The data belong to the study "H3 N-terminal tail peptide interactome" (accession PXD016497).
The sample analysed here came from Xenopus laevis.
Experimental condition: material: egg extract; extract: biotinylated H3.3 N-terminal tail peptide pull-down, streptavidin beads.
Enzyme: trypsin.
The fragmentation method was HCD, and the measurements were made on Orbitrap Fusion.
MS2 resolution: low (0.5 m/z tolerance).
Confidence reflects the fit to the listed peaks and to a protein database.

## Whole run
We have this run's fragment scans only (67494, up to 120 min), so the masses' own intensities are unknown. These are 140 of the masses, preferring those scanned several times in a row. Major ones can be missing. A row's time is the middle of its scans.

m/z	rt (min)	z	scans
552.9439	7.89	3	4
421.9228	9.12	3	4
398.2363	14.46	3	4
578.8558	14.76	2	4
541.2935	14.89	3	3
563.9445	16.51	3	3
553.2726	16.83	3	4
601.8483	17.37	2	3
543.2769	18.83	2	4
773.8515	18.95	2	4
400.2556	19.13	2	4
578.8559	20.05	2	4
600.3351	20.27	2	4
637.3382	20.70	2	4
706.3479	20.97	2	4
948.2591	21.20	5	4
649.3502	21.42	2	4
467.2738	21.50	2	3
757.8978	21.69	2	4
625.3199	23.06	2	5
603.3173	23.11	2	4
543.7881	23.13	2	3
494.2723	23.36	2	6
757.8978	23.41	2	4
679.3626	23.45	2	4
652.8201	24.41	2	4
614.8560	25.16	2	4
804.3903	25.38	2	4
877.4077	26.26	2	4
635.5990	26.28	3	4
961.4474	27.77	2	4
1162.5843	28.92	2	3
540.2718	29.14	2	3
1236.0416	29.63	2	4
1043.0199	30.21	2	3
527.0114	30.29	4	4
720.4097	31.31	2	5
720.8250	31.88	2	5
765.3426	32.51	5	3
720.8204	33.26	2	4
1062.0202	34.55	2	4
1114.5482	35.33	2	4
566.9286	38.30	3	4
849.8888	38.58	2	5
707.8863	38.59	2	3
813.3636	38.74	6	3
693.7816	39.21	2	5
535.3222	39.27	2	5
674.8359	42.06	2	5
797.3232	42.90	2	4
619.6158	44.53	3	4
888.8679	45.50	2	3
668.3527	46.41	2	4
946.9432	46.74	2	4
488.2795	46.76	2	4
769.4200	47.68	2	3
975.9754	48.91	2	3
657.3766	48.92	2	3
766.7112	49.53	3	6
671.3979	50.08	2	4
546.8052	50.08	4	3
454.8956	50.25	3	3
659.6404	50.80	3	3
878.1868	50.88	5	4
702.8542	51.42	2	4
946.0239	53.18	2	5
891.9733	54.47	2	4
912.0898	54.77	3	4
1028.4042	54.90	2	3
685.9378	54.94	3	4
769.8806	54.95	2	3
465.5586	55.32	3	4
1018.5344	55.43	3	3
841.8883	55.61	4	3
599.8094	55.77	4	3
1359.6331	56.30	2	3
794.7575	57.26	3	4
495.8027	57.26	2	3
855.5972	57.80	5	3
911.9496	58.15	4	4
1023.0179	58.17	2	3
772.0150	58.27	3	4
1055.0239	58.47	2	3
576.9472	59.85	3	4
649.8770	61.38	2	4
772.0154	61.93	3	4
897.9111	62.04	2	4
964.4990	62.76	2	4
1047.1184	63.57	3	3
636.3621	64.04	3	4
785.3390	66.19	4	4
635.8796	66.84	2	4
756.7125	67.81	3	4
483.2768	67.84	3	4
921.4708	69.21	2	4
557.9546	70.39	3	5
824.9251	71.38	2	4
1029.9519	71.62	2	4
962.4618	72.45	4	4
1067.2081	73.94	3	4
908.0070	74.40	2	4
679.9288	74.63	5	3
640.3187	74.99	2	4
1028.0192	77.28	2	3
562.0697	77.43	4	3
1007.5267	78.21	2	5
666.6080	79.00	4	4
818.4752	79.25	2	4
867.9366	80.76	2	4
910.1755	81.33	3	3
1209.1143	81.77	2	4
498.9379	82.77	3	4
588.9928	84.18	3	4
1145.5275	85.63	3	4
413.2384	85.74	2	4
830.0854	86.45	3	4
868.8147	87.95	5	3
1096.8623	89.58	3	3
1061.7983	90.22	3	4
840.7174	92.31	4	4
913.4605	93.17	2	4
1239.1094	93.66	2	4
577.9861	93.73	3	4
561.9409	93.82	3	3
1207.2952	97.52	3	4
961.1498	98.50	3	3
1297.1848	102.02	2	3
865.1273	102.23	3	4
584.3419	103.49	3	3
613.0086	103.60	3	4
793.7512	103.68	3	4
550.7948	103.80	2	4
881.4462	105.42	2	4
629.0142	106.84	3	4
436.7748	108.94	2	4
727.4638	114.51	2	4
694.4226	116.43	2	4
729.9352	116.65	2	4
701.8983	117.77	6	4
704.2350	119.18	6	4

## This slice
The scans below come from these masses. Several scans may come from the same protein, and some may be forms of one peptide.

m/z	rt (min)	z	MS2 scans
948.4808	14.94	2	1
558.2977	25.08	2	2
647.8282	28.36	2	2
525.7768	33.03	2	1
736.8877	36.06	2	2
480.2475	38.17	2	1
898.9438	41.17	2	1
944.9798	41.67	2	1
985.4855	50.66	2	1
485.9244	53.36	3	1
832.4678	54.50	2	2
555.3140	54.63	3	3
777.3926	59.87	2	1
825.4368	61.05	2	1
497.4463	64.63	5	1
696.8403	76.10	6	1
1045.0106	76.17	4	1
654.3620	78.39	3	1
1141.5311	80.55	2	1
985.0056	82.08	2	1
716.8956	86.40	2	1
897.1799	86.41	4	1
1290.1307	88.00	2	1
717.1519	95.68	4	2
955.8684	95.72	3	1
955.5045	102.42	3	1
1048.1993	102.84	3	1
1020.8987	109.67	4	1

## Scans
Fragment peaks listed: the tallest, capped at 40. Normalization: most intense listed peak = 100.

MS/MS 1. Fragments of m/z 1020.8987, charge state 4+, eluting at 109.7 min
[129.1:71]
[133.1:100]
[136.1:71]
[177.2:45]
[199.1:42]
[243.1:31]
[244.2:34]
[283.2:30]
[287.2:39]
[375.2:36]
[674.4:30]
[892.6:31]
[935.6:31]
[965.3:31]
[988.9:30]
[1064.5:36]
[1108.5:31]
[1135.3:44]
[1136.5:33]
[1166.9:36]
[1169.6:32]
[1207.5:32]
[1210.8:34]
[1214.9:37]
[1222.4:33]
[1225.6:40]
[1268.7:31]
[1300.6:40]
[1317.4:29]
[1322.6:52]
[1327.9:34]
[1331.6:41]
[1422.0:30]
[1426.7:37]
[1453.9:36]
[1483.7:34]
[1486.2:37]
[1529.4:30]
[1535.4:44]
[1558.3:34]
What each peak is: no assignments
Likeliest peptide: unidentified

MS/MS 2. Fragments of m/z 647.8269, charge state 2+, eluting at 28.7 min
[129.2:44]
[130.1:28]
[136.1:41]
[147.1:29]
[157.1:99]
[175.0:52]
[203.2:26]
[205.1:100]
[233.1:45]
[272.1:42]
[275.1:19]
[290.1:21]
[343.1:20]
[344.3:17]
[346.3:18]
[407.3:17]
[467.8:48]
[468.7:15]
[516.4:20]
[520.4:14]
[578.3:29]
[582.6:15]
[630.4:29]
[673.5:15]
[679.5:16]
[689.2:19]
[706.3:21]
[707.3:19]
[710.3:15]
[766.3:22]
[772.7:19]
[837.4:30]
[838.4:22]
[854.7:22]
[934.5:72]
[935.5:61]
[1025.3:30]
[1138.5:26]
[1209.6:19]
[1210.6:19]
What each peak is: 147.1 is y1 +K, 346.3 is y4 +GAA, 516.4 is y6 +GI, 679.5 is y7 +Y, 766.3 is y8 +S, 837.4 is y9 +A, 934.5 is y10 +P, 467.8 is y10(2+), 582.6 is y13(2+) +ASA, 203.2 is b2 +MA, 290.1 is b3 +S, 129.2 is y1-H2O, 272.1 is b3-H2O, 343.1 is b4-H2O, 175.0 is a2, 136.1 is immonium Y
Likeliest peptide: MASAPASYGIGAAK
Certainty: confident
Alternatives: n/a
From: Sec1 family domain-containing protein 1 (scfd1.L, Q6GN05)

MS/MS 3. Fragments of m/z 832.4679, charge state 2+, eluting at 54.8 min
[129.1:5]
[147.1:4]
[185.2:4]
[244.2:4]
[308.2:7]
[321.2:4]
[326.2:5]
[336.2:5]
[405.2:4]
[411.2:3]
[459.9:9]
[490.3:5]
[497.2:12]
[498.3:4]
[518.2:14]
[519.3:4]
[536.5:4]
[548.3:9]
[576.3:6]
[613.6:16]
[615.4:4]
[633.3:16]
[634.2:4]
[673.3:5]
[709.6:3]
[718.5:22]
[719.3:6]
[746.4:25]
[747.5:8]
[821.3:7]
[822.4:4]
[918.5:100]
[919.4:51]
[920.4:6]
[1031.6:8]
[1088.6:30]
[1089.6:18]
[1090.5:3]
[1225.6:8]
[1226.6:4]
What each peak is: 497.2 is y5, 821.3 is y9, 918.5 is y10 +P, 459.9 is y10(2+), 1031.6 is y11 +L, 1088.6 is y12 +G, 1225.6 is y13 +H, 613.6 is y13(2+), 326.2 is b3 +IDP, 576.3 is b5 +LH, 633.3 is b6 +G, 746.4 is b7 +L, 308.2 is b3-H2O, 615.4 is b6-H2O, 548.3 is a5, 718.5 is y15(2+) or a7, 498.3 is y5 isotope, 634.2 is b6 isotope, 747.5 is b7 isotope, 822.4 is y9 isotope, 919.4 is y10 isotope, 1089.6 is y12 isotope, 1226.6 is y13 isotope
Likeliest peptide: IDPLHGLPPGAVPPGAR
Certainty: confident
Alternatives: n/a
From: Proteasome inhibitor PI31 subunit (psmf1.L, Q5XGW2)

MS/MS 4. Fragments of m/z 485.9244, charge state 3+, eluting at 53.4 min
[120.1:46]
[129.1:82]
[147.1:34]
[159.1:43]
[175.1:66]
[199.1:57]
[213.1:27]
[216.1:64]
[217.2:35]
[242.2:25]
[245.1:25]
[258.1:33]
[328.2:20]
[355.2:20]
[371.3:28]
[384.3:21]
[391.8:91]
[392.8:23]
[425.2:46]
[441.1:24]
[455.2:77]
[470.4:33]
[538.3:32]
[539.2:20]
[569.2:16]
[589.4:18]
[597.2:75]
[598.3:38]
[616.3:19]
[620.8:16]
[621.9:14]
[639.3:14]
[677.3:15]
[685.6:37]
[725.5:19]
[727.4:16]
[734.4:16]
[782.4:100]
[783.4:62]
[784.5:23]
What each peak is: 175.1 is y1 +R, 425.2 is y3 +HL, 213.1 is y3(2+), 538.3 is y4 +L, 782.4 is y6 +PF, 391.8 is y6(2+), 620.8 is y10(2+), 216.1 is b2 +SQ, 120.1 is immonium F, 783.4 is y6 isotope
Likeliest peptide: SQIDTEPFLHLR
Certainty: confident
Alternatives: n/a
From: 5-oxoprolinase isoform X1 (oplah.L, A0A8J0VLS5)

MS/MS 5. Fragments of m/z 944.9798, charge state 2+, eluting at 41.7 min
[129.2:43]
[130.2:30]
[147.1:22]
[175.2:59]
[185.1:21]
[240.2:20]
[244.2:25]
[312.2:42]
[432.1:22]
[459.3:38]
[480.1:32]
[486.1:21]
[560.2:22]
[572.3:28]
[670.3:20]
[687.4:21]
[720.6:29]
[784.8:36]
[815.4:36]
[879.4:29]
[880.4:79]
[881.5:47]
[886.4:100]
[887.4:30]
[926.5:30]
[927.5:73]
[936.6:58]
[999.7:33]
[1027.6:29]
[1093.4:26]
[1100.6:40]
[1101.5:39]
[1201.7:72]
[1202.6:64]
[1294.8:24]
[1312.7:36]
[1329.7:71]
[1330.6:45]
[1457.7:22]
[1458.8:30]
What each peak is: 312.2 is y2 +HR, 459.3 is y3 +F, 572.3 is y4 +I, 687.4 is y5 +D, 815.4 is y6 +Q, 886.4 is y7 +A, 999.7 is y8 +I, 1100.6 is y9 +T, 1201.7 is y10 +T, 1329.7 is y11 +Q, 1457.7 is y12 +Q, 432.1 is b4, 560.2 is b5 +Q, 720.6 is y12-H2O(2+), 185.1 is b2-H2O, 175.2 is y1 or a2, 670.3 is b6-H2O or y5-NH3, 887.4 is y7 isotope, 1330.6 is y11 isotope
Likeliest peptide: TTTQQQTTIAQDIFHR
Certainty: confident
Alternatives: n/a
From: Methionine--tRNA ligase, cytoplasmic (mars1.L, A0A8J1M5J2)

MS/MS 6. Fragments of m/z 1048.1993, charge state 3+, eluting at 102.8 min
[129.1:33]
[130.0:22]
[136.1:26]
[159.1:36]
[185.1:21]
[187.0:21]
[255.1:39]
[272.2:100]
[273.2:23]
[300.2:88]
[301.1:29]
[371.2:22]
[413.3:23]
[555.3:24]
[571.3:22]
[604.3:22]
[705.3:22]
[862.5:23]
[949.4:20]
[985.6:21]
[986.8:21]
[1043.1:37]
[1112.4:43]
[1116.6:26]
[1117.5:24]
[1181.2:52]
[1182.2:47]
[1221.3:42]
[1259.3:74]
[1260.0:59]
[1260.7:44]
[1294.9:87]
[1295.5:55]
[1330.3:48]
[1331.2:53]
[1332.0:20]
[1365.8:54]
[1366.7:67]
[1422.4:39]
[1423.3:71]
What each peak is: 187.0 is y3(2+) +LLK, 604.3 is y9(2+), 985.6 is y15(2+), 1043.1 is y16(2+) +D, 1116.6 is y17(2+) +F, 1181.2 is y18(2+) +E, 1259.3 is y20(2+) +GV, 1294.9 is y21(2+) +A, 1330.3 is y22(2+) +A, 1365.8 is y23(2+) +A, 1422.4 is y24(2+) +L, 300.2 is b2 +WL, 413.3 is b3 +L, 555.3 is b5 +AA, 129.1 is y1-H2O, 272.2 is a2, 136.1 is immonium Y, 159.1 is immonium W
Likeliest peptide: WLLAAAGVEFDEQYIETREQYEQLLK
Certainty: fairly confident
Alternatives: n/a
From: glutathione transferase (gsta1.L, A0A8J0V488)

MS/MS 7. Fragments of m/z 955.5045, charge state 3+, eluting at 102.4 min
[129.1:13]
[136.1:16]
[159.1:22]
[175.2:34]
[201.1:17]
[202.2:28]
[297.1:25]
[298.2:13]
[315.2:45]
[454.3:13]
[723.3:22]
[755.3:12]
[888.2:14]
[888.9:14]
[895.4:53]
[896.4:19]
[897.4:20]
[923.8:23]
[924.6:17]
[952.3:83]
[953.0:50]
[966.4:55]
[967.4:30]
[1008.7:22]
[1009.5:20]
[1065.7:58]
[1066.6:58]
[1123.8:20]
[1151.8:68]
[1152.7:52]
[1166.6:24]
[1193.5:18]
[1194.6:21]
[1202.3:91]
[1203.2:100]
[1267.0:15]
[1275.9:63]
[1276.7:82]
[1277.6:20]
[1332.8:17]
What each peak is: 175.2 is y1 +R, 888.2 is y15(2+), 923.8 is y16(2+) +A, 952.3 is y17(2+) +G, 1008.7 is y18(2+) +L, 1065.7 is y19(2+) +N, 1151.8 is y21(2+) +GD, 1202.3 is y22(2+) +T, 1275.9 is y23(2+) +F, 888.9 is y24(3+) +L, 202.2 is b2 +NS, 315.2 is b3 +L, 755.3 is b15(2+), 1193.5 is y22-H2O(2+), 297.1 is b3-H2O
Likeliest peptide: NSLFTGDNLGAGQFSFQRPLLVLVDR
Certainty: fairly confident
Alternatives: n/a
From: Sec1 family domain-containing protein 1 (scfd1.L, Q6GN05)

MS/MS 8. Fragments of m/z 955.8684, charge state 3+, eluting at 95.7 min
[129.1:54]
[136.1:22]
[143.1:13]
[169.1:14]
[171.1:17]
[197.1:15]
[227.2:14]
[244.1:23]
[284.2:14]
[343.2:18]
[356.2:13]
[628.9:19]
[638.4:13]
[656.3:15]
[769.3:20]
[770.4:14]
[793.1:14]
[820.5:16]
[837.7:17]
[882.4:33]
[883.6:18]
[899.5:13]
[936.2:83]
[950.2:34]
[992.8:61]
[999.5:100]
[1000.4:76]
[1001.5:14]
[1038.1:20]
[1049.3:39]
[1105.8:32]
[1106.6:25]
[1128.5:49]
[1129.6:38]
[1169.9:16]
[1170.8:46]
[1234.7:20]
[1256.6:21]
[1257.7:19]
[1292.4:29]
What each peak is: 343.2 is y3 +PAR, 999.5 is y9, 1128.5 is y10 +E, 1256.6 is y11 +K, 628.9 is y11(2+), 936.2 is y17(2+), 992.8 is y18(2+) +L, 1049.3 is y19(2+) +I, 1105.8 is y20(2+) +L, 1169.9 is y21(2+) +E, 1234.7 is y22(2+) +K, 899.5 is y24(3+) +LD, 171.1 is b2 +GL, 284.2 is b3 +L, 656.3 is b6 +DKE, 769.3 is b7 +L, 882.4 is b8 +I, 638.4 is b6-H2O, 143.1 is a2, 950.2 is p-H2O(3+), 1000.4 is y9 isotope, 1129.6 is y10 isotope, 1257.7 is y11 isotope
Likeliest peptide: GLLDKELILPVFGTLKEPGTNTWPAR
Certainty: confident
Alternatives: n/a
From: Proteasome inhibitor PI31 subunit (psmf1.L, Q5XGW2)

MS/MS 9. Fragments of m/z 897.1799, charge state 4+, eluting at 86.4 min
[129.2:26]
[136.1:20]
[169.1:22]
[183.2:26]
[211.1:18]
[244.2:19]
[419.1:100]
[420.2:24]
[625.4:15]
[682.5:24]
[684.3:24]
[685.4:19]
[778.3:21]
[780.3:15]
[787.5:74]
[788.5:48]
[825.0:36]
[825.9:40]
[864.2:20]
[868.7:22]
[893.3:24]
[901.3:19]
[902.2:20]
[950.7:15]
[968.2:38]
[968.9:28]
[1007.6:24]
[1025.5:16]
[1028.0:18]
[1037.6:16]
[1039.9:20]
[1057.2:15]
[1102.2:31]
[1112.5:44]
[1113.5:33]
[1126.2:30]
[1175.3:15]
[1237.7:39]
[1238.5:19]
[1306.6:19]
What each peak is: 419.1 is y3 +PFR, 780.3 is y6 +VFD, 1025.5 is y9 +GGM, 625.4 is y11(2+) +HS, 682.5 is y13(2+) +GG, 787.5 is y15(2+) +PL, 1039.9 is y30(3+), 1102.2 is y31(3+) +W, 211.1 is b2 +LP, 684.3 is b6, 968.9 is b29(3+), 1007.6 is y9-H2O, 183.2 is a2, 825.0 is y24(3+) or b24(3+), 1112.5 is y10 or b10, 1306.6 is y12 or b12, 136.1 is immonium Y, 420.2 is y3 isotope
Likeliest peptide: LPAWTDPHGHPPYGAADLDPLGGHSGGMVFDPFR with an M+1 precursor
Certainty: fairly confident
Alternatives: n/a
From: Proteasome inhibitor PI31 subunit (psmf1.L, Q5XGW2)

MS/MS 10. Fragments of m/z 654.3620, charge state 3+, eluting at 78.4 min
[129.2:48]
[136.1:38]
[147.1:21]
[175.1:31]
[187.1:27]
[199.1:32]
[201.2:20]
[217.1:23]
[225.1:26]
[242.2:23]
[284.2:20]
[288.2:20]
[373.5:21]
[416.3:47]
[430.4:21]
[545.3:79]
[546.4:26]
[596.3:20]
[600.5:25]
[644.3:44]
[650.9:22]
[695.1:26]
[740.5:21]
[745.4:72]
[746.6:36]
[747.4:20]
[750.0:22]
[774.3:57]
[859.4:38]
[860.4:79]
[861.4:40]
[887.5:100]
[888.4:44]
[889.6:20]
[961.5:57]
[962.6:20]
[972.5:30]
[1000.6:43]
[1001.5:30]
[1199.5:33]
What each peak is: 175.1 is y1 +R, 288.2 is y2 +L, 416.3 is y3 +Q, 545.3 is y4 +E, 644.3 is y5 +V, 745.4 is y6 +T, 373.5 is y6(2+), 860.4 is y7 +D, 961.5 is y8 +T, 774.3 is b6, 887.5 is b7 +L, 1000.6 is b8 +L, 199.1 is a2, 546.4 is y4 isotope, 746.6 is y6 isotope, 861.4 is y7 isotope, 888.4 is b7 isotope, 962.6 is y8 isotope, 1001.5 is b8 isotope
Likeliest peptide: LLERDFLLTDTVEQLR
Certainty: confident
Alternatives: n/a
From: Methionine--tRNA ligase, cytoplasmic (mars1.L, A0A8J1M5J2)

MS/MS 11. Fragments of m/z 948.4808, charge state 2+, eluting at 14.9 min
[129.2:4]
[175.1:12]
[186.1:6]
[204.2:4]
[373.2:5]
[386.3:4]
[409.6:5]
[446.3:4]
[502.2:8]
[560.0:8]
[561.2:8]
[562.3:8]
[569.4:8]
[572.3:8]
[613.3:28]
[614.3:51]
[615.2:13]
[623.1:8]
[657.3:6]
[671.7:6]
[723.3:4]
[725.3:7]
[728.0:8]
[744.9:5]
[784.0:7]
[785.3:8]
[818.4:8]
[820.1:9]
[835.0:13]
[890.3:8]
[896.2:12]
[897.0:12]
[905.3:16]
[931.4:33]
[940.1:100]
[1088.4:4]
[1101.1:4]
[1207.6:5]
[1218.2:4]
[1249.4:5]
What each peak is: no assignments
Likeliest peptide: unknown

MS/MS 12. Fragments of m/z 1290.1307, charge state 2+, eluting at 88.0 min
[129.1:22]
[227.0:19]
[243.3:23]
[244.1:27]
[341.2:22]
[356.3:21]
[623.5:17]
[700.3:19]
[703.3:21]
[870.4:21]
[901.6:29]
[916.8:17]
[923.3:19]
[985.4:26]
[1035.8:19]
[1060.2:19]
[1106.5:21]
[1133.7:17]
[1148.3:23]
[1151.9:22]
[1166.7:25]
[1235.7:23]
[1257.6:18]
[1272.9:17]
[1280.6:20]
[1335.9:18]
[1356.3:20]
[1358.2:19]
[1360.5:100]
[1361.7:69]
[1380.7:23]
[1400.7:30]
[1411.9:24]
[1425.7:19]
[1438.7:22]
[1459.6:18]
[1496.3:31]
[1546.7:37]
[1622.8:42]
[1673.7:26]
What each peak is: 700.3 is y6, 870.4 is y8 +VA, 985.4 is y9 +D, 1148.3 is y10 +Y, 1360.5 is y12 +PD, 1459.6 is y13 +V, 1622.8 is y14 +Y, 243.3 is b2 +EL, 356.3 is b3 +L, 623.5 is y11-H2O(2+), 1060.2 is y19-H2O(2+), 1361.7 is y12 isotope
Likeliest peptide: ELLSVNDSVYVPDYDVASPNINR
Certainty: fairly confident
Alternatives: n/a
From: DCC-interacting protein 13-beta (appl2.L, Q642Q2)

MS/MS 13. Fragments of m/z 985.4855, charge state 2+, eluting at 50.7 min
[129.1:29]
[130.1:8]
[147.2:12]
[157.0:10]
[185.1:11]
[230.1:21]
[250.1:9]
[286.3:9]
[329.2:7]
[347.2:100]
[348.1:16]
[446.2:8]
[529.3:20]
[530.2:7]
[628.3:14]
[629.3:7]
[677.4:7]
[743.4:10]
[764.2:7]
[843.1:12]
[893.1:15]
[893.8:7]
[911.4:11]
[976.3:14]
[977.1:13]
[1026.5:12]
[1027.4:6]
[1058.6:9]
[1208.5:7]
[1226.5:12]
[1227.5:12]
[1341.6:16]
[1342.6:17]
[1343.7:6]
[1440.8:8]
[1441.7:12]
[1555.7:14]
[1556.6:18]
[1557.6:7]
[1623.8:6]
What each peak is: 147.2 is y1 +K, 250.1 is y2 +C, 1342.6 is y11, 1441.7 is y12 +V, 1555.7 is y13 +N, 843.1 is y14(2+) +E, 157.0 is b2 +VG, 286.3 is b3 +E, 529.3 is b5 +EN, 628.3 is b6 +V, 129.1 is a2 or y1-H2O, 530.2 is b5 isotope, 629.3 is b6 isotope, 1343.7 is y11 isotope
Likeliest peptide: VGEENVHDILDRIETCK
Certainty: confident
Alternatives: n/a
From: Uncharacterized protein LOC121401417 isoform X1 (LOC121401417, A0A8J1MJN5)

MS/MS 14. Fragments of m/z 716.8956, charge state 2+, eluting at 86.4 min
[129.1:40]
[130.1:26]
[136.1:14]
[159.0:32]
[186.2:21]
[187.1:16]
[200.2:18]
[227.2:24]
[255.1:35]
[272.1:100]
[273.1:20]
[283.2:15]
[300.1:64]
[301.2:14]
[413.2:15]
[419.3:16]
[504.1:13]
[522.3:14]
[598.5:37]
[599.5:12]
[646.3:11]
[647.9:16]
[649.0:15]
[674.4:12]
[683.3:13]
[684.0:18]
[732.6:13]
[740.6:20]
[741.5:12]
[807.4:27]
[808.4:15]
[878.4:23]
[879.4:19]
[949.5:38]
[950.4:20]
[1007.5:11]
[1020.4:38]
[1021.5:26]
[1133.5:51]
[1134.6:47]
What each peak is: 522.3 is y4, 807.4 is y7 +GVE, 878.4 is y8 +A, 949.5 is y9 +A, 1020.4 is y10 +A, 1133.5 is y11 +L, 300.1 is b2 +WL, 413.2 is b3 +L, 683.3 is b7, 129.1 is y1-H2O, 504.1 is y4-H2O, 272.1 is a2, 808.4 is y7 isotope, 950.4 is y9 isotope, 1021.5 is y10 isotope, 1134.6 is y11 isotope
Likeliest peptide: WLLAAAGVEFVEK
Certainty: confident
Alternatives: n/a
From: a variant or close relative of glutathione transferase (gsta1.L, A0A8J0V488)

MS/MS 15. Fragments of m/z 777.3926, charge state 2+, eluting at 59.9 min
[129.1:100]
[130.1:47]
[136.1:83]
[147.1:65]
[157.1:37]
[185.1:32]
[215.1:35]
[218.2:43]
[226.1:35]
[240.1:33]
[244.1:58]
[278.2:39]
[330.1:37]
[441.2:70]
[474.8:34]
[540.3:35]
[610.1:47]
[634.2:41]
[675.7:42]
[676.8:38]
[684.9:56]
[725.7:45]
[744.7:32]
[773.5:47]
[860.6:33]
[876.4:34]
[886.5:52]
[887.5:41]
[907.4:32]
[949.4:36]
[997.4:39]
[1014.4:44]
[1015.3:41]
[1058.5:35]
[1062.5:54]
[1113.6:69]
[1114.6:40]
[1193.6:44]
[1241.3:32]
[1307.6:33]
What each peak is: 147.1 is y1 +K, 218.2 is y2 +A, 773.5 is y6, 886.5 is y7 +L, 1014.4 is y8 +Q, 1113.6 is y9 +V, 185.1 is b2 +SP, 441.2 is b4 +QQ, 540.3 is b5 +V, 1058.5 is b9, 129.1 is y1-H2O, 157.1 is a2, 136.1 is immonium Y, 1114.6 is y9 isotope
Likeliest peptide: SPQQVQLYNFMAK
Certainty: confident
Alternatives: n/a
From: Methionine--tRNA ligase, cytoplasmic (mars1.L, A0A8J1M5J2)

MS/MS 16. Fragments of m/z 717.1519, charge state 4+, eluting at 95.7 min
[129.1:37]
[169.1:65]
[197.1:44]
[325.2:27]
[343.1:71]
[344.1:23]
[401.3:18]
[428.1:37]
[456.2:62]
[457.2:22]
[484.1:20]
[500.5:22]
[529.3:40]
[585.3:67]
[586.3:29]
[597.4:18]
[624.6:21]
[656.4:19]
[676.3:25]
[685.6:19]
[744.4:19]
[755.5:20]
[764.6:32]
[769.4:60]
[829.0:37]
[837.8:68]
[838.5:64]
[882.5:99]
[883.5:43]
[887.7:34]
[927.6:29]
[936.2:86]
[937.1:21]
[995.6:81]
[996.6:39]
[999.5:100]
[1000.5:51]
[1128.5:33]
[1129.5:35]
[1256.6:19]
Same neutral mass as scan 8, at another charge and at about the same time. Shared peaks include that scan's b6, b7, b8, y3, y9, y10, y11 and y17(2+).
What each peak is: 343.1 is y3 +PAR, 529.3 is y4 +W, 744.4 is y6 +NT, 999.5 is y9 +PGT, 500.5 is y9(2+), 1128.5 is y10 +E, 1256.6 is y11 +K, 685.6 is y12(2+) +L, 764.6 is y14(2+) +GT, 837.8 is y15(2+) +F, 887.7 is y16(2+) +V, 936.2 is y17(2+) +P, 624.6 is y17(3+), 656.4 is b6, 769.4 is b7 +L, 882.5 is b8 +I, 995.6 is b9 +L, 325.2 is y3-H2O, 755.5 is y14-H2O(2+), 883.5 is b8 isotope, 996.6 is b9 isotope, 1000.5 is y9 isotope
Likeliest peptide: GLLDKELILPVFGTLKEPGTNTWPAR
Certainty: confident
Alternatives: n/a
From: Proteasome inhibitor PI31 subunit (psmf1.L, Q5XGW2)

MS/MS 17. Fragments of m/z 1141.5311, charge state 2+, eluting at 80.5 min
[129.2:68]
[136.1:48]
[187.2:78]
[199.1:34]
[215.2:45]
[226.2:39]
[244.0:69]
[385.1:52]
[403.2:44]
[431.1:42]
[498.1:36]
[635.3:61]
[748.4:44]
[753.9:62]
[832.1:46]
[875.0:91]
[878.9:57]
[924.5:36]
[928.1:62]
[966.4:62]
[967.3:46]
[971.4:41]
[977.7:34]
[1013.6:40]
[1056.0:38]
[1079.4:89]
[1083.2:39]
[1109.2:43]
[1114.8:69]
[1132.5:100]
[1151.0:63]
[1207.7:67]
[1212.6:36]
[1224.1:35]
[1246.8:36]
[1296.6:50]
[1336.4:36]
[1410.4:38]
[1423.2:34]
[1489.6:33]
What each peak is: 635.3 is y6, 748.4 is y7 +I, 966.4 is y9 +SM, 1079.4 is y10 +I, 1207.7 is y12 +GA, 1336.4 is y13 +E, 215.2 is b2 +TI, 403.2 is b4 +MG, 129.2 is y1-H2O, 385.1 is b4-H2O, 187.2 is a2, 967.3 is y9 isotope
Likeliest peptide: TIMGLEGEDEGAISMISDNTAK
Certainty: fairly confident
Alternatives: n/a
From: Sec1 family domain-containing protein 1 (scfd1.L, Q6GN05)

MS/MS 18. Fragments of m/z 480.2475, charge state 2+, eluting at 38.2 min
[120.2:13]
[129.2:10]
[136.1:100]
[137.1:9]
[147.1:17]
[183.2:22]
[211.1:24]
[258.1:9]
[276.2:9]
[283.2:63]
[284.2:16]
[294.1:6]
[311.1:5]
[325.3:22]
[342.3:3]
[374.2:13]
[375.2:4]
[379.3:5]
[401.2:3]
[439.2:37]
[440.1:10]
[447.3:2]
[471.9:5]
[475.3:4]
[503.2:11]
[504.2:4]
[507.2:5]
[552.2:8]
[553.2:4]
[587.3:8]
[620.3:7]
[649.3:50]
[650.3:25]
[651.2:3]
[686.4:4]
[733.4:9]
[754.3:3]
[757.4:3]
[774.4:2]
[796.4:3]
What each peak is: 147.1 is y1 +K, 276.2 is y2 +E, 439.2 is y3 +Y, 552.2 is y4 +I, 649.3 is y5 +P, 325.3 is y5(2+), 796.4 is y6 +F, 311.1 is b2 +YF, 129.2 is y1-H2O, 258.1 is y2-H2O, 294.1 is b2-NH3, 503.2 is b4-H2O, 283.2 is a2, 120.2 is immonium F, 440.1 is y3 isotope, 504.2 is b4-H2O isotope, 553.2 is y4 isotope, 650.3 is y5 isotope
Likeliest peptide: YFPIYEK
Certainty: confident
Alternatives: n/a
From: glutathione transferase (gsta1.L, A0A8J0V488)

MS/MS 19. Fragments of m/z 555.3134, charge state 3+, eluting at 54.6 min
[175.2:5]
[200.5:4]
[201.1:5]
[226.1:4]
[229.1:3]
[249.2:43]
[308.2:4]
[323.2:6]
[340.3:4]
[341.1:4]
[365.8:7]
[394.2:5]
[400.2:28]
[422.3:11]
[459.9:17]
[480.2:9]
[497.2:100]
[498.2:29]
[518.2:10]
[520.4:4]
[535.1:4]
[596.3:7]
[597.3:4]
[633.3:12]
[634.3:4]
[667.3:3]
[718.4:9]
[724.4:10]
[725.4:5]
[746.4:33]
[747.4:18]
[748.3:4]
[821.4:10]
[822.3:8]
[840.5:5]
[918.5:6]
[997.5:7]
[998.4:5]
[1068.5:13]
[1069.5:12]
The same neutral mass as scan 3, in a different charge state and at about the same time. Shared peaks include scan 3's b6, b7, y5, y9, y10 and y10(2+).
What each peak is: 175.2 is y1 +R, 400.2 is y4 +PGA, 497.2 is y5 +P, 249.2 is y5(2+), 596.3 is y6 +V, 667.3 is y7 +A, 724.4 is y8 +G, 821.4 is y9 +P, 918.5 is y10 +P, 459.9 is y10(2+), 718.4 is y15(2+), 633.3 is b6, 746.4 is b7 +L, 422.3 is b8(2+) +P, 997.5 is b10 +PG, 1068.5 is b11 +A, 480.2 is y5-NH3, 498.2 is y5 isotope, 634.3 is b6 isotope, 725.4 is y8 isotope, 747.4 is b7 isotope, 998.4 is b10 isotope
Likeliest peptide: IDPLHGLPPGAVPPGAR
Certainty: confident
Alternatives: n/a
From: Proteasome inhibitor PI31 subunit (psmf1.L, Q5XGW2)

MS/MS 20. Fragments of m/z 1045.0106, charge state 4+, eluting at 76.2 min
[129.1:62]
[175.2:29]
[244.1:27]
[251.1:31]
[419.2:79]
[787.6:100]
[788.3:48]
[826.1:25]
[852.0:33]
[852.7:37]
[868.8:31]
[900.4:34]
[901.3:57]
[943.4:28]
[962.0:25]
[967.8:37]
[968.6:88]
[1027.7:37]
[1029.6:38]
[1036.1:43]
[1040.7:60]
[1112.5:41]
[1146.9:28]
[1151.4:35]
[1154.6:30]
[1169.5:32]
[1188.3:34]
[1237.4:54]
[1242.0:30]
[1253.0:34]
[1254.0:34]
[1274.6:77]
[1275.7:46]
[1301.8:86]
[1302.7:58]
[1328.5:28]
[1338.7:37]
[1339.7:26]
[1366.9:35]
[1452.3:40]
What each peak is: 175.2 is y1 +R, 419.2 is y3 +PF, 968.6 is y8, 1112.5 is y10 +SG, 787.6 is y15(2+), 1237.4 is y24(2+), 967.8 is y28(3+), 251.1 is b2 +HL, 1274.6 is b11, 852.0 is b15(2+), 1301.8 is b24(2+), 1253.0 is b36(3+), 962.0 is y28-H2O(3+), 1328.5 is b38-H2O(3+), 900.4 is b16(2+) or b25(3+), 1242.0 is y35-NH3(3+) or y35-H2O(3+), 1275.7 is b11 isotope
Likeliest peptide: HLPSRLPAWTDPHGHPPYGAADLDPLGGHSGGMVFDPFR with an M+2 precursor
Certainty: fairly confident
Alternatives: n/a
From: Proteasome inhibitor PI31 subunit (psmf1.L, Q5XGW2)

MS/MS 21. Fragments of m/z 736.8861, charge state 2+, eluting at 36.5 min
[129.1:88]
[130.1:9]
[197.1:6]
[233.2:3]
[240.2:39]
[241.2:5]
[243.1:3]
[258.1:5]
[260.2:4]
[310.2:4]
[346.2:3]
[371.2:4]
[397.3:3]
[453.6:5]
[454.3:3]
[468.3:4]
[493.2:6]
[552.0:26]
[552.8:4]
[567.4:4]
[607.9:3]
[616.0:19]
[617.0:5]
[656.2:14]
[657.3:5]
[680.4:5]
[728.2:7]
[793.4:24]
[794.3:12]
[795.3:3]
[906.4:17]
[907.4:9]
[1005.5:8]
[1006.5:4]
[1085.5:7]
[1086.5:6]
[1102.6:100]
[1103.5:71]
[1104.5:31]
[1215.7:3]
What each peak is: 346.2 is y3 +NGR, 493.2 is y4 +F, 656.2 is y5 +Y, 793.4 is y6 +H, 397.3 is y6(2+), 906.4 is y7 +L, 1005.5 is y8 +V, 1102.6 is y9 +P, 552.0 is y9(2+), 616.0 is y10(2+) +K, 243.1 is b2 +(ac)-AE, 371.2 is b3 +K, 468.3 is b4 +P, 567.4 is b5 +V, 1085.5 is y9-NH3, 657.3 is y5 isotope, 794.3 is y6 isotope, 907.4 is y7 isotope, 1006.5 is y8 isotope, 1086.5 is y9-NH3 isotope, 1103.5 is y9 isotope
Likeliest peptide: (ac)-AEKPVLHYFNGR
Certainty: confident
Alternatives: n/a
From: glutathione transferase (gsta1.L, A0A8J0V488)

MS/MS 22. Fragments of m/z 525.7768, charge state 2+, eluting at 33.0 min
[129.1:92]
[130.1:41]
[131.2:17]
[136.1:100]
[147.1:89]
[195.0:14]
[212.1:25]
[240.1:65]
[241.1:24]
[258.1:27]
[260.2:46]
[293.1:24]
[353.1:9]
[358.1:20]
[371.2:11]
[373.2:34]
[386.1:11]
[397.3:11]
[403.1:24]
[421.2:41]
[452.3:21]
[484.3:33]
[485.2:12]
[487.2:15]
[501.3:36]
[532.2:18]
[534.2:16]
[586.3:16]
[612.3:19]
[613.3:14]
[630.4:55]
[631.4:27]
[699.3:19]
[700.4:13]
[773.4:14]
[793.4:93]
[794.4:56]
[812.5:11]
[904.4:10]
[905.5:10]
What each peak is: 147.1 is y1 +K, 260.2 is y2 +L, 373.2 is y3 +L, 501.3 is y4 +Q, 630.4 is y5 +E, 793.4 is y6 +Y, 397.3 is y6(2+), 258.1 is b2 +EQ, 421.2 is b3 +Y, 904.4 is b7, 129.1 is y1-H2O, 484.3 is y4-NH3, 612.3 is y5-H2O, 240.1 is b2-H2O, 403.1 is b3-H2O, 532.2 is b4-H2O, 773.4 is b6-H2O, 136.1 is immonium Y, 485.2 is y4-NH3 isotope, 631.4 is y5 isotope, 794.4 is y6 isotope
Likeliest peptide: EQYEQLLK
Certainty: confident
Alternatives: n/a
From: glutathione transferase (gsta1.L, A0A8J0V488)

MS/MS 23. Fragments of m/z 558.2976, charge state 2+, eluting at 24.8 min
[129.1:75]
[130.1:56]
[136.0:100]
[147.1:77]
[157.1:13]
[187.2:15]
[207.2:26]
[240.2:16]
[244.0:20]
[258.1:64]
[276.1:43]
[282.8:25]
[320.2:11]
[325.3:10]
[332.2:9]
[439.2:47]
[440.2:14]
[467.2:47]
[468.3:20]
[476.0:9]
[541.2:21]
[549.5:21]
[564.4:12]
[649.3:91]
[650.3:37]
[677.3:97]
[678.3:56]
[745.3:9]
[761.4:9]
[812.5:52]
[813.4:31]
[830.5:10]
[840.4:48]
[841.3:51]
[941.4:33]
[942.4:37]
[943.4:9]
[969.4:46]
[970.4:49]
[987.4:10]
Relative to scan 18, this peptide measures about 156.10 Da heavier. Shared peaks include scan 18's y1, y2, y5 and y5(2+). Shifted by that mass: scan 18's b2 to 467.2 (b3 here).
What each peak is: 147.1 is y1 +K, 276.1 is y2 +E, 649.3 is y5 +PIY, 325.3 is y5(2+), 320.2 is b2 +RY, 467.2 is b3 +F, 282.8 is b4(2+) +P, 677.3 is b5 +I, 840.4 is b6 +Y, 969.4 is b7 +E, 129.1 is a1, 439.2 is y3 or a3, 549.5 is p-H2O(2+), 136.0 is immonium Y, 468.3 is b3 isotope, 650.3 is y5 isotope, 678.3 is b5 isotope
Likeliest peptide: RYFPIYEK
Certainty: confident
Alternatives: n/a
From: glutathione transferase (gsta1.L, A0A8J0V488)

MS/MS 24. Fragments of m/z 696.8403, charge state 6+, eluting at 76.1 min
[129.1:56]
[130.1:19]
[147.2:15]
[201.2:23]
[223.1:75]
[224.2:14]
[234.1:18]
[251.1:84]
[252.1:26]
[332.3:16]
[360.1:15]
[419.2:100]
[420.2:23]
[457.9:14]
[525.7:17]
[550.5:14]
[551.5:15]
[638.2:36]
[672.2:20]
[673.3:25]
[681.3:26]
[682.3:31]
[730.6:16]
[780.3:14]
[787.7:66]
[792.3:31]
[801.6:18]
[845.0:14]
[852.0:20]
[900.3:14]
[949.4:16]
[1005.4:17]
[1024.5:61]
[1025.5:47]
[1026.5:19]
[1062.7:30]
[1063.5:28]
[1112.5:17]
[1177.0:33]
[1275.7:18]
What each peak is: 419.2 is y3 +PFR, 681.3 is y5 +FD, 780.3 is y6 +V, 1025.5 is y9 +GGM, 1112.5 is y10 +S, 682.3 is y13(2+) +GGH, 787.7 is y15(2+) +PL, 845.0 is y16(2+) +D, 251.1 is b2 +HL, 638.2 is b11(2+), 852.0 is b15(2+), 792.3 is b22(3+), 234.1 is b2-NH3, 223.1 is a2, 900.3 is b16(2+) or b25(3+), 420.2 is y3 isotope, 1026.5 is y9 isotope
Likeliest peptide: HLPSRLPAWTDPHGHPPYGAADLDPLGGHSGGMVFDPFR with an M+1 precursor
Certainty: fairly confident
Alternatives: n/a
From: Proteasome inhibitor PI31 subunit (psmf1.L, Q5XGW2)

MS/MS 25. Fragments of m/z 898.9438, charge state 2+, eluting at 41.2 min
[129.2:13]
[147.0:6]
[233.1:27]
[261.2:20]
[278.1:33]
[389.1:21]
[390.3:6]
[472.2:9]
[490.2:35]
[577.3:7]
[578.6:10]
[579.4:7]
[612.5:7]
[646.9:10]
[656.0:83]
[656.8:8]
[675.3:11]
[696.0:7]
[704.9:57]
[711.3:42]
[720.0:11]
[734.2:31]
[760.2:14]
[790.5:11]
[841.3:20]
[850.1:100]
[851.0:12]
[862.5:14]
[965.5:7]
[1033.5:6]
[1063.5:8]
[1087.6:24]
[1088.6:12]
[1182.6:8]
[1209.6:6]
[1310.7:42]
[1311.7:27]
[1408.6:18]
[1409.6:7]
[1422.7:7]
What each peak is: 147.0 is y1 +K, 278.1 is y2 +M, 490.2 is y4 +PD, 734.2 is y6 +PF, 862.5 is y7 +K, 1087.6 is y9 +PK, 1408.6 is y12 +PGS(ph), 704.9 is y12(2+), 261.2 is b2 +FL, 389.1 is b3 +Q, 1063.5 is b9, 129.2 is y1-H2O, 472.2 is y4-H2O, 1310.7 is y12-H3PO4, 656.0 is y12-H3PO4(2+), 696.0 is y12-H2O(2+), 720.0 is y13-H3PO4(2+), 612.5 is b6-H3PO4, 965.5 is b9-H3PO4, 1209.6 is b11-H3PO4, 711.3 is b13-H3PO4(2+), 233.1 is a2, 850.1 is p-H3PO4(2+), 390.3 is b3 isotope, 1088.6 is y9 isotope, 1409.6 is y12 isotope
Likeliest peptide: FLQPGS(ph)PKKPFPDMK
Certainty: confident
Alternatives: n/a
From: glutathione transferase (gsta1.L, A0A8J0V488)

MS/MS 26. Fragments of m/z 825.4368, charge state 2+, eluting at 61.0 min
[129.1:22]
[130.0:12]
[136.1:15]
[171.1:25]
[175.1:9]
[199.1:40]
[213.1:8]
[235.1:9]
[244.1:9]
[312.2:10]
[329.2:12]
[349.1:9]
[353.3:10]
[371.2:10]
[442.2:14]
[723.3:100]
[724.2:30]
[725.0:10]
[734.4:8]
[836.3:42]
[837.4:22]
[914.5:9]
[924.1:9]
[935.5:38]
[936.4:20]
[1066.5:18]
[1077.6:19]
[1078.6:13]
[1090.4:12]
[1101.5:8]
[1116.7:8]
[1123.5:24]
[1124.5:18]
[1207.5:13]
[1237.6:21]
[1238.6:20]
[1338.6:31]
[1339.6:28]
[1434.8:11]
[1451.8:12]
What each peak is: 175.1 is y1 +R, 349.1 is y3 +SS, 723.3 is y6 +PNY, 836.3 is y7 +I, 935.5 is y8 +V, 1066.5 is y9 +M, 1123.5 is y10 +G, 1237.6 is y11 +N, 1338.6 is y12 +T, 1451.8 is y13 +I, 199.1 is b2 +VV, 312.2 is b3 +I, 244.1 is y2-H2O, 171.1 is a2, 136.1 is immonium Y, 724.2 is y6 isotope, 837.4 is y7 isotope, 936.4 is y8 isotope, 1124.5 is y10 isotope, 1238.6 is y11 isotope, 1339.6 is y12 isotope
Likeliest peptide: VVITNGMVIPNYSSR
Certainty: confident
Alternatives: n/a
From: Urocanate hydratase (uroc1.L, Q498I6)

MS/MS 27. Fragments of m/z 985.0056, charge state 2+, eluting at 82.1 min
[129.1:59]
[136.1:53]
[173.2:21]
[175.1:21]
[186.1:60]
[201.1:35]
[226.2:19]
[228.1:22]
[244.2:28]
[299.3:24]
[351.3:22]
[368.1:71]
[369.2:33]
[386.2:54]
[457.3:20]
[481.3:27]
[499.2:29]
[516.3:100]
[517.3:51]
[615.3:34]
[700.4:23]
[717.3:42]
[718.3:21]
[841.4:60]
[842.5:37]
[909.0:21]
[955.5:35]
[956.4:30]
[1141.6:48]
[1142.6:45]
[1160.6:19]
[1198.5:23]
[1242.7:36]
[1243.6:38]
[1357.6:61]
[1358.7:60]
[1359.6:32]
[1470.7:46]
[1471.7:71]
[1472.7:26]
What each peak is: 175.1 is y1 +R, 516.3 is y4 +PFP, 615.3 is y5 +V, 841.4 is y7 +PE, 955.5 is y8 +N, 1141.6 is y10 +GE, 1242.7 is y11 +T, 1357.6 is y12 +D, 1470.7 is y13 +L, 186.1 is b2 +AN, 299.3 is b3 +I, 386.2 is b4 +S, 499.2 is b5 +I, 368.1 is b4-H2O, 481.3 is b5-H2O, 842.5 is y7 isotope, 1358.7 is y12 isotope
Likeliest peptide: ANISILDTGENPEVPFPR
Certainty: confident
Alternatives: n/a
From: V-type proton ATPase 116 kDa subunit a1 (atp6v0a1, Q8AVM5)

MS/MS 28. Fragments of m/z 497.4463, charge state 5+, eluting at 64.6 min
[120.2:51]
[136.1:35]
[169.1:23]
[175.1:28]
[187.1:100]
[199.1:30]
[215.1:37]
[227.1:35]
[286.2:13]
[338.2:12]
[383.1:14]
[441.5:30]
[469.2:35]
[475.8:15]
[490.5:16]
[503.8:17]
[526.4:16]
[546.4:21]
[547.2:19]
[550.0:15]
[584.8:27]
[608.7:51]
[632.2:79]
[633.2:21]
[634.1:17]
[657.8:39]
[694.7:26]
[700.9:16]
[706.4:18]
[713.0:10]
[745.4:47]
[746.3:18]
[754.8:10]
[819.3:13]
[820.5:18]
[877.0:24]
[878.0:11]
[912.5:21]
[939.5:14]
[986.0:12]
What each peak is: 175.1 is y1 +R, 338.2 is y2 +Y, 469.2 is y3 +M, 632.2 is y4 +Y, 745.4 is y5 +I, 939.5 is y7 +GH, 754.8 is y11(2+), 503.8 is y11(3+), 819.3 is y12(2+) +E, 877.0 is y13(2+) +D, 912.5 is y14(2+) +A, 608.7 is y14(3+), 986.0 is y15(2+) +F, 657.8 is y15(3+), 700.9 is y16(3+) +E, 215.1 is b2 +TL, 286.2 is b3 +A, 383.1 is b4 +P, 187.1 is a2, 120.2 is immonium F, 136.1 is immonium Y, 633.2 is y4 isotope, 746.3 is y5 isotope
Likeliest peptide: TLAPEFADELRHYGHIYMYR with an M+1 precursor
Certainty: confident
Alternatives: n/a
From: Urocanate hydratase (uroc1.L, Q498I6)

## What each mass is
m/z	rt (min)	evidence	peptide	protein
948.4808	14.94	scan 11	unknown	-
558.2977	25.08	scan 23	RYFPIYEK	gsta1.L
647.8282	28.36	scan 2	MASAPASYGIGAAK	scfd1.L
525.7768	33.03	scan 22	EQYEQLLK	gsta1.L
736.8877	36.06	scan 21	(ac)-AEKPVLHYFNGR	gsta1.L
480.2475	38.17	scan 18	YFPIYEK	gsta1.L
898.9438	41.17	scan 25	FLQPGS(ph)PKKPFPDMK	gsta1.L
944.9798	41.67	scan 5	TTTQQQTTIAQDIFHR	mars1.L
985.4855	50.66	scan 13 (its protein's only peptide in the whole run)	VGEENVHDILDRIETCK	Uncharacterized protein LOC121401417 isoform X1 (A0A8J1MJN5) (rests on one peptide)
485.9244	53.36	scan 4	SQIDTEPFLHLR	oplah.L
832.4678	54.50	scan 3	IDPLHGLPPGAVPPGAR	psmf1.L
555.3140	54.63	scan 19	IDPLHGLPPGAVPPGAR	psmf1.L
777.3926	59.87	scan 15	SPQQVQLYNFMAK	mars1.L
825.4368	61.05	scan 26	VVITNGMVIPNYSSR	uroc1.L
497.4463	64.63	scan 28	TLAPEFADELRHYGHIYMYR with an M+1 precursor	uroc1.L
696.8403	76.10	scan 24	HLPSRLPAWTDPHGHPPYGAADLDPLGGHSGGMVFDPFR with an M+1 precursor	psmf1.L
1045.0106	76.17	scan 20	HLPSRLPAWTDPHGHPPYGAADLDPLGGHSGGMVFDPFR with an M+2 precursor	psmf1.L
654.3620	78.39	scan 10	LLERDFLLTDTVEQLR	mars1.L
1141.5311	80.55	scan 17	TIMGLEGEDEGAISMISDNTAK	scfd1.L
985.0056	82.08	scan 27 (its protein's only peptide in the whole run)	ANISILDTGENPEVPFPR	atp6v0a1 (rests on one peptide)
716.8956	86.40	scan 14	WLLAAAGVEFVEK	a variant or close relative of gsta1.L
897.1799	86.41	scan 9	LPAWTDPHGHPPYGAADLDPLGGHSGGMVFDPFR with an M+1 precursor	psmf1.L
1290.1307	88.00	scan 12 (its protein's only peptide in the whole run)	ELLSVNDSVYVPDYDVASPNINR	appl2.L (rests on one peptide)
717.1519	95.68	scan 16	GLLDKELILPVFGTLKEPGTNTWPAR	psmf1.L
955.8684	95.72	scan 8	GLLDKELILPVFGTLKEPGTNTWPAR	psmf1.L
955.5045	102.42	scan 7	NSLFTGDNLGAGQFSFQRPLLVLVDR	scfd1.L
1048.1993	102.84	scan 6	WLLAAAGVEFDEQYIETREQYEQLLK	gsta1.L
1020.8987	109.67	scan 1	unknown	-

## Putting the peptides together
- Scans 2, 7 and 17: 3 peptides of Sec1 family domain-containing protein 1 (scfd1.L, Q6GN05). These scans cover residues 228-253, 350-371 and 492-505 of its 632 residues.
- Scans 3, 8, 9, 16, 19, 20 and 24: 4 peptides of Proteasome inhibitor PI31 subunit (psmf1.L, Q5XGW2). These scans cover residues 132-157, 172-210 and 218-234 of its 263 residues.
- Scans 5, 10 and 15: 3 peptides of Methionine--tRNA ligase, cytoplasmic (mars1.L, A0A8J1M5J2). These scans cover residues 357-388 and 542-554 of its 916 residues.
- Scans 6, 14, 18, 21, 22, 23 and 25: 7 peptides of glutathione transferase (gsta1.L, A0A8J0V488) or of its close relatives.
- Scans 26 and 28: 2 peptides of Urocanate hydratase (uroc1.L, Q498I6). These scans cover residues 59-78 and 174-188 of its 677 residues.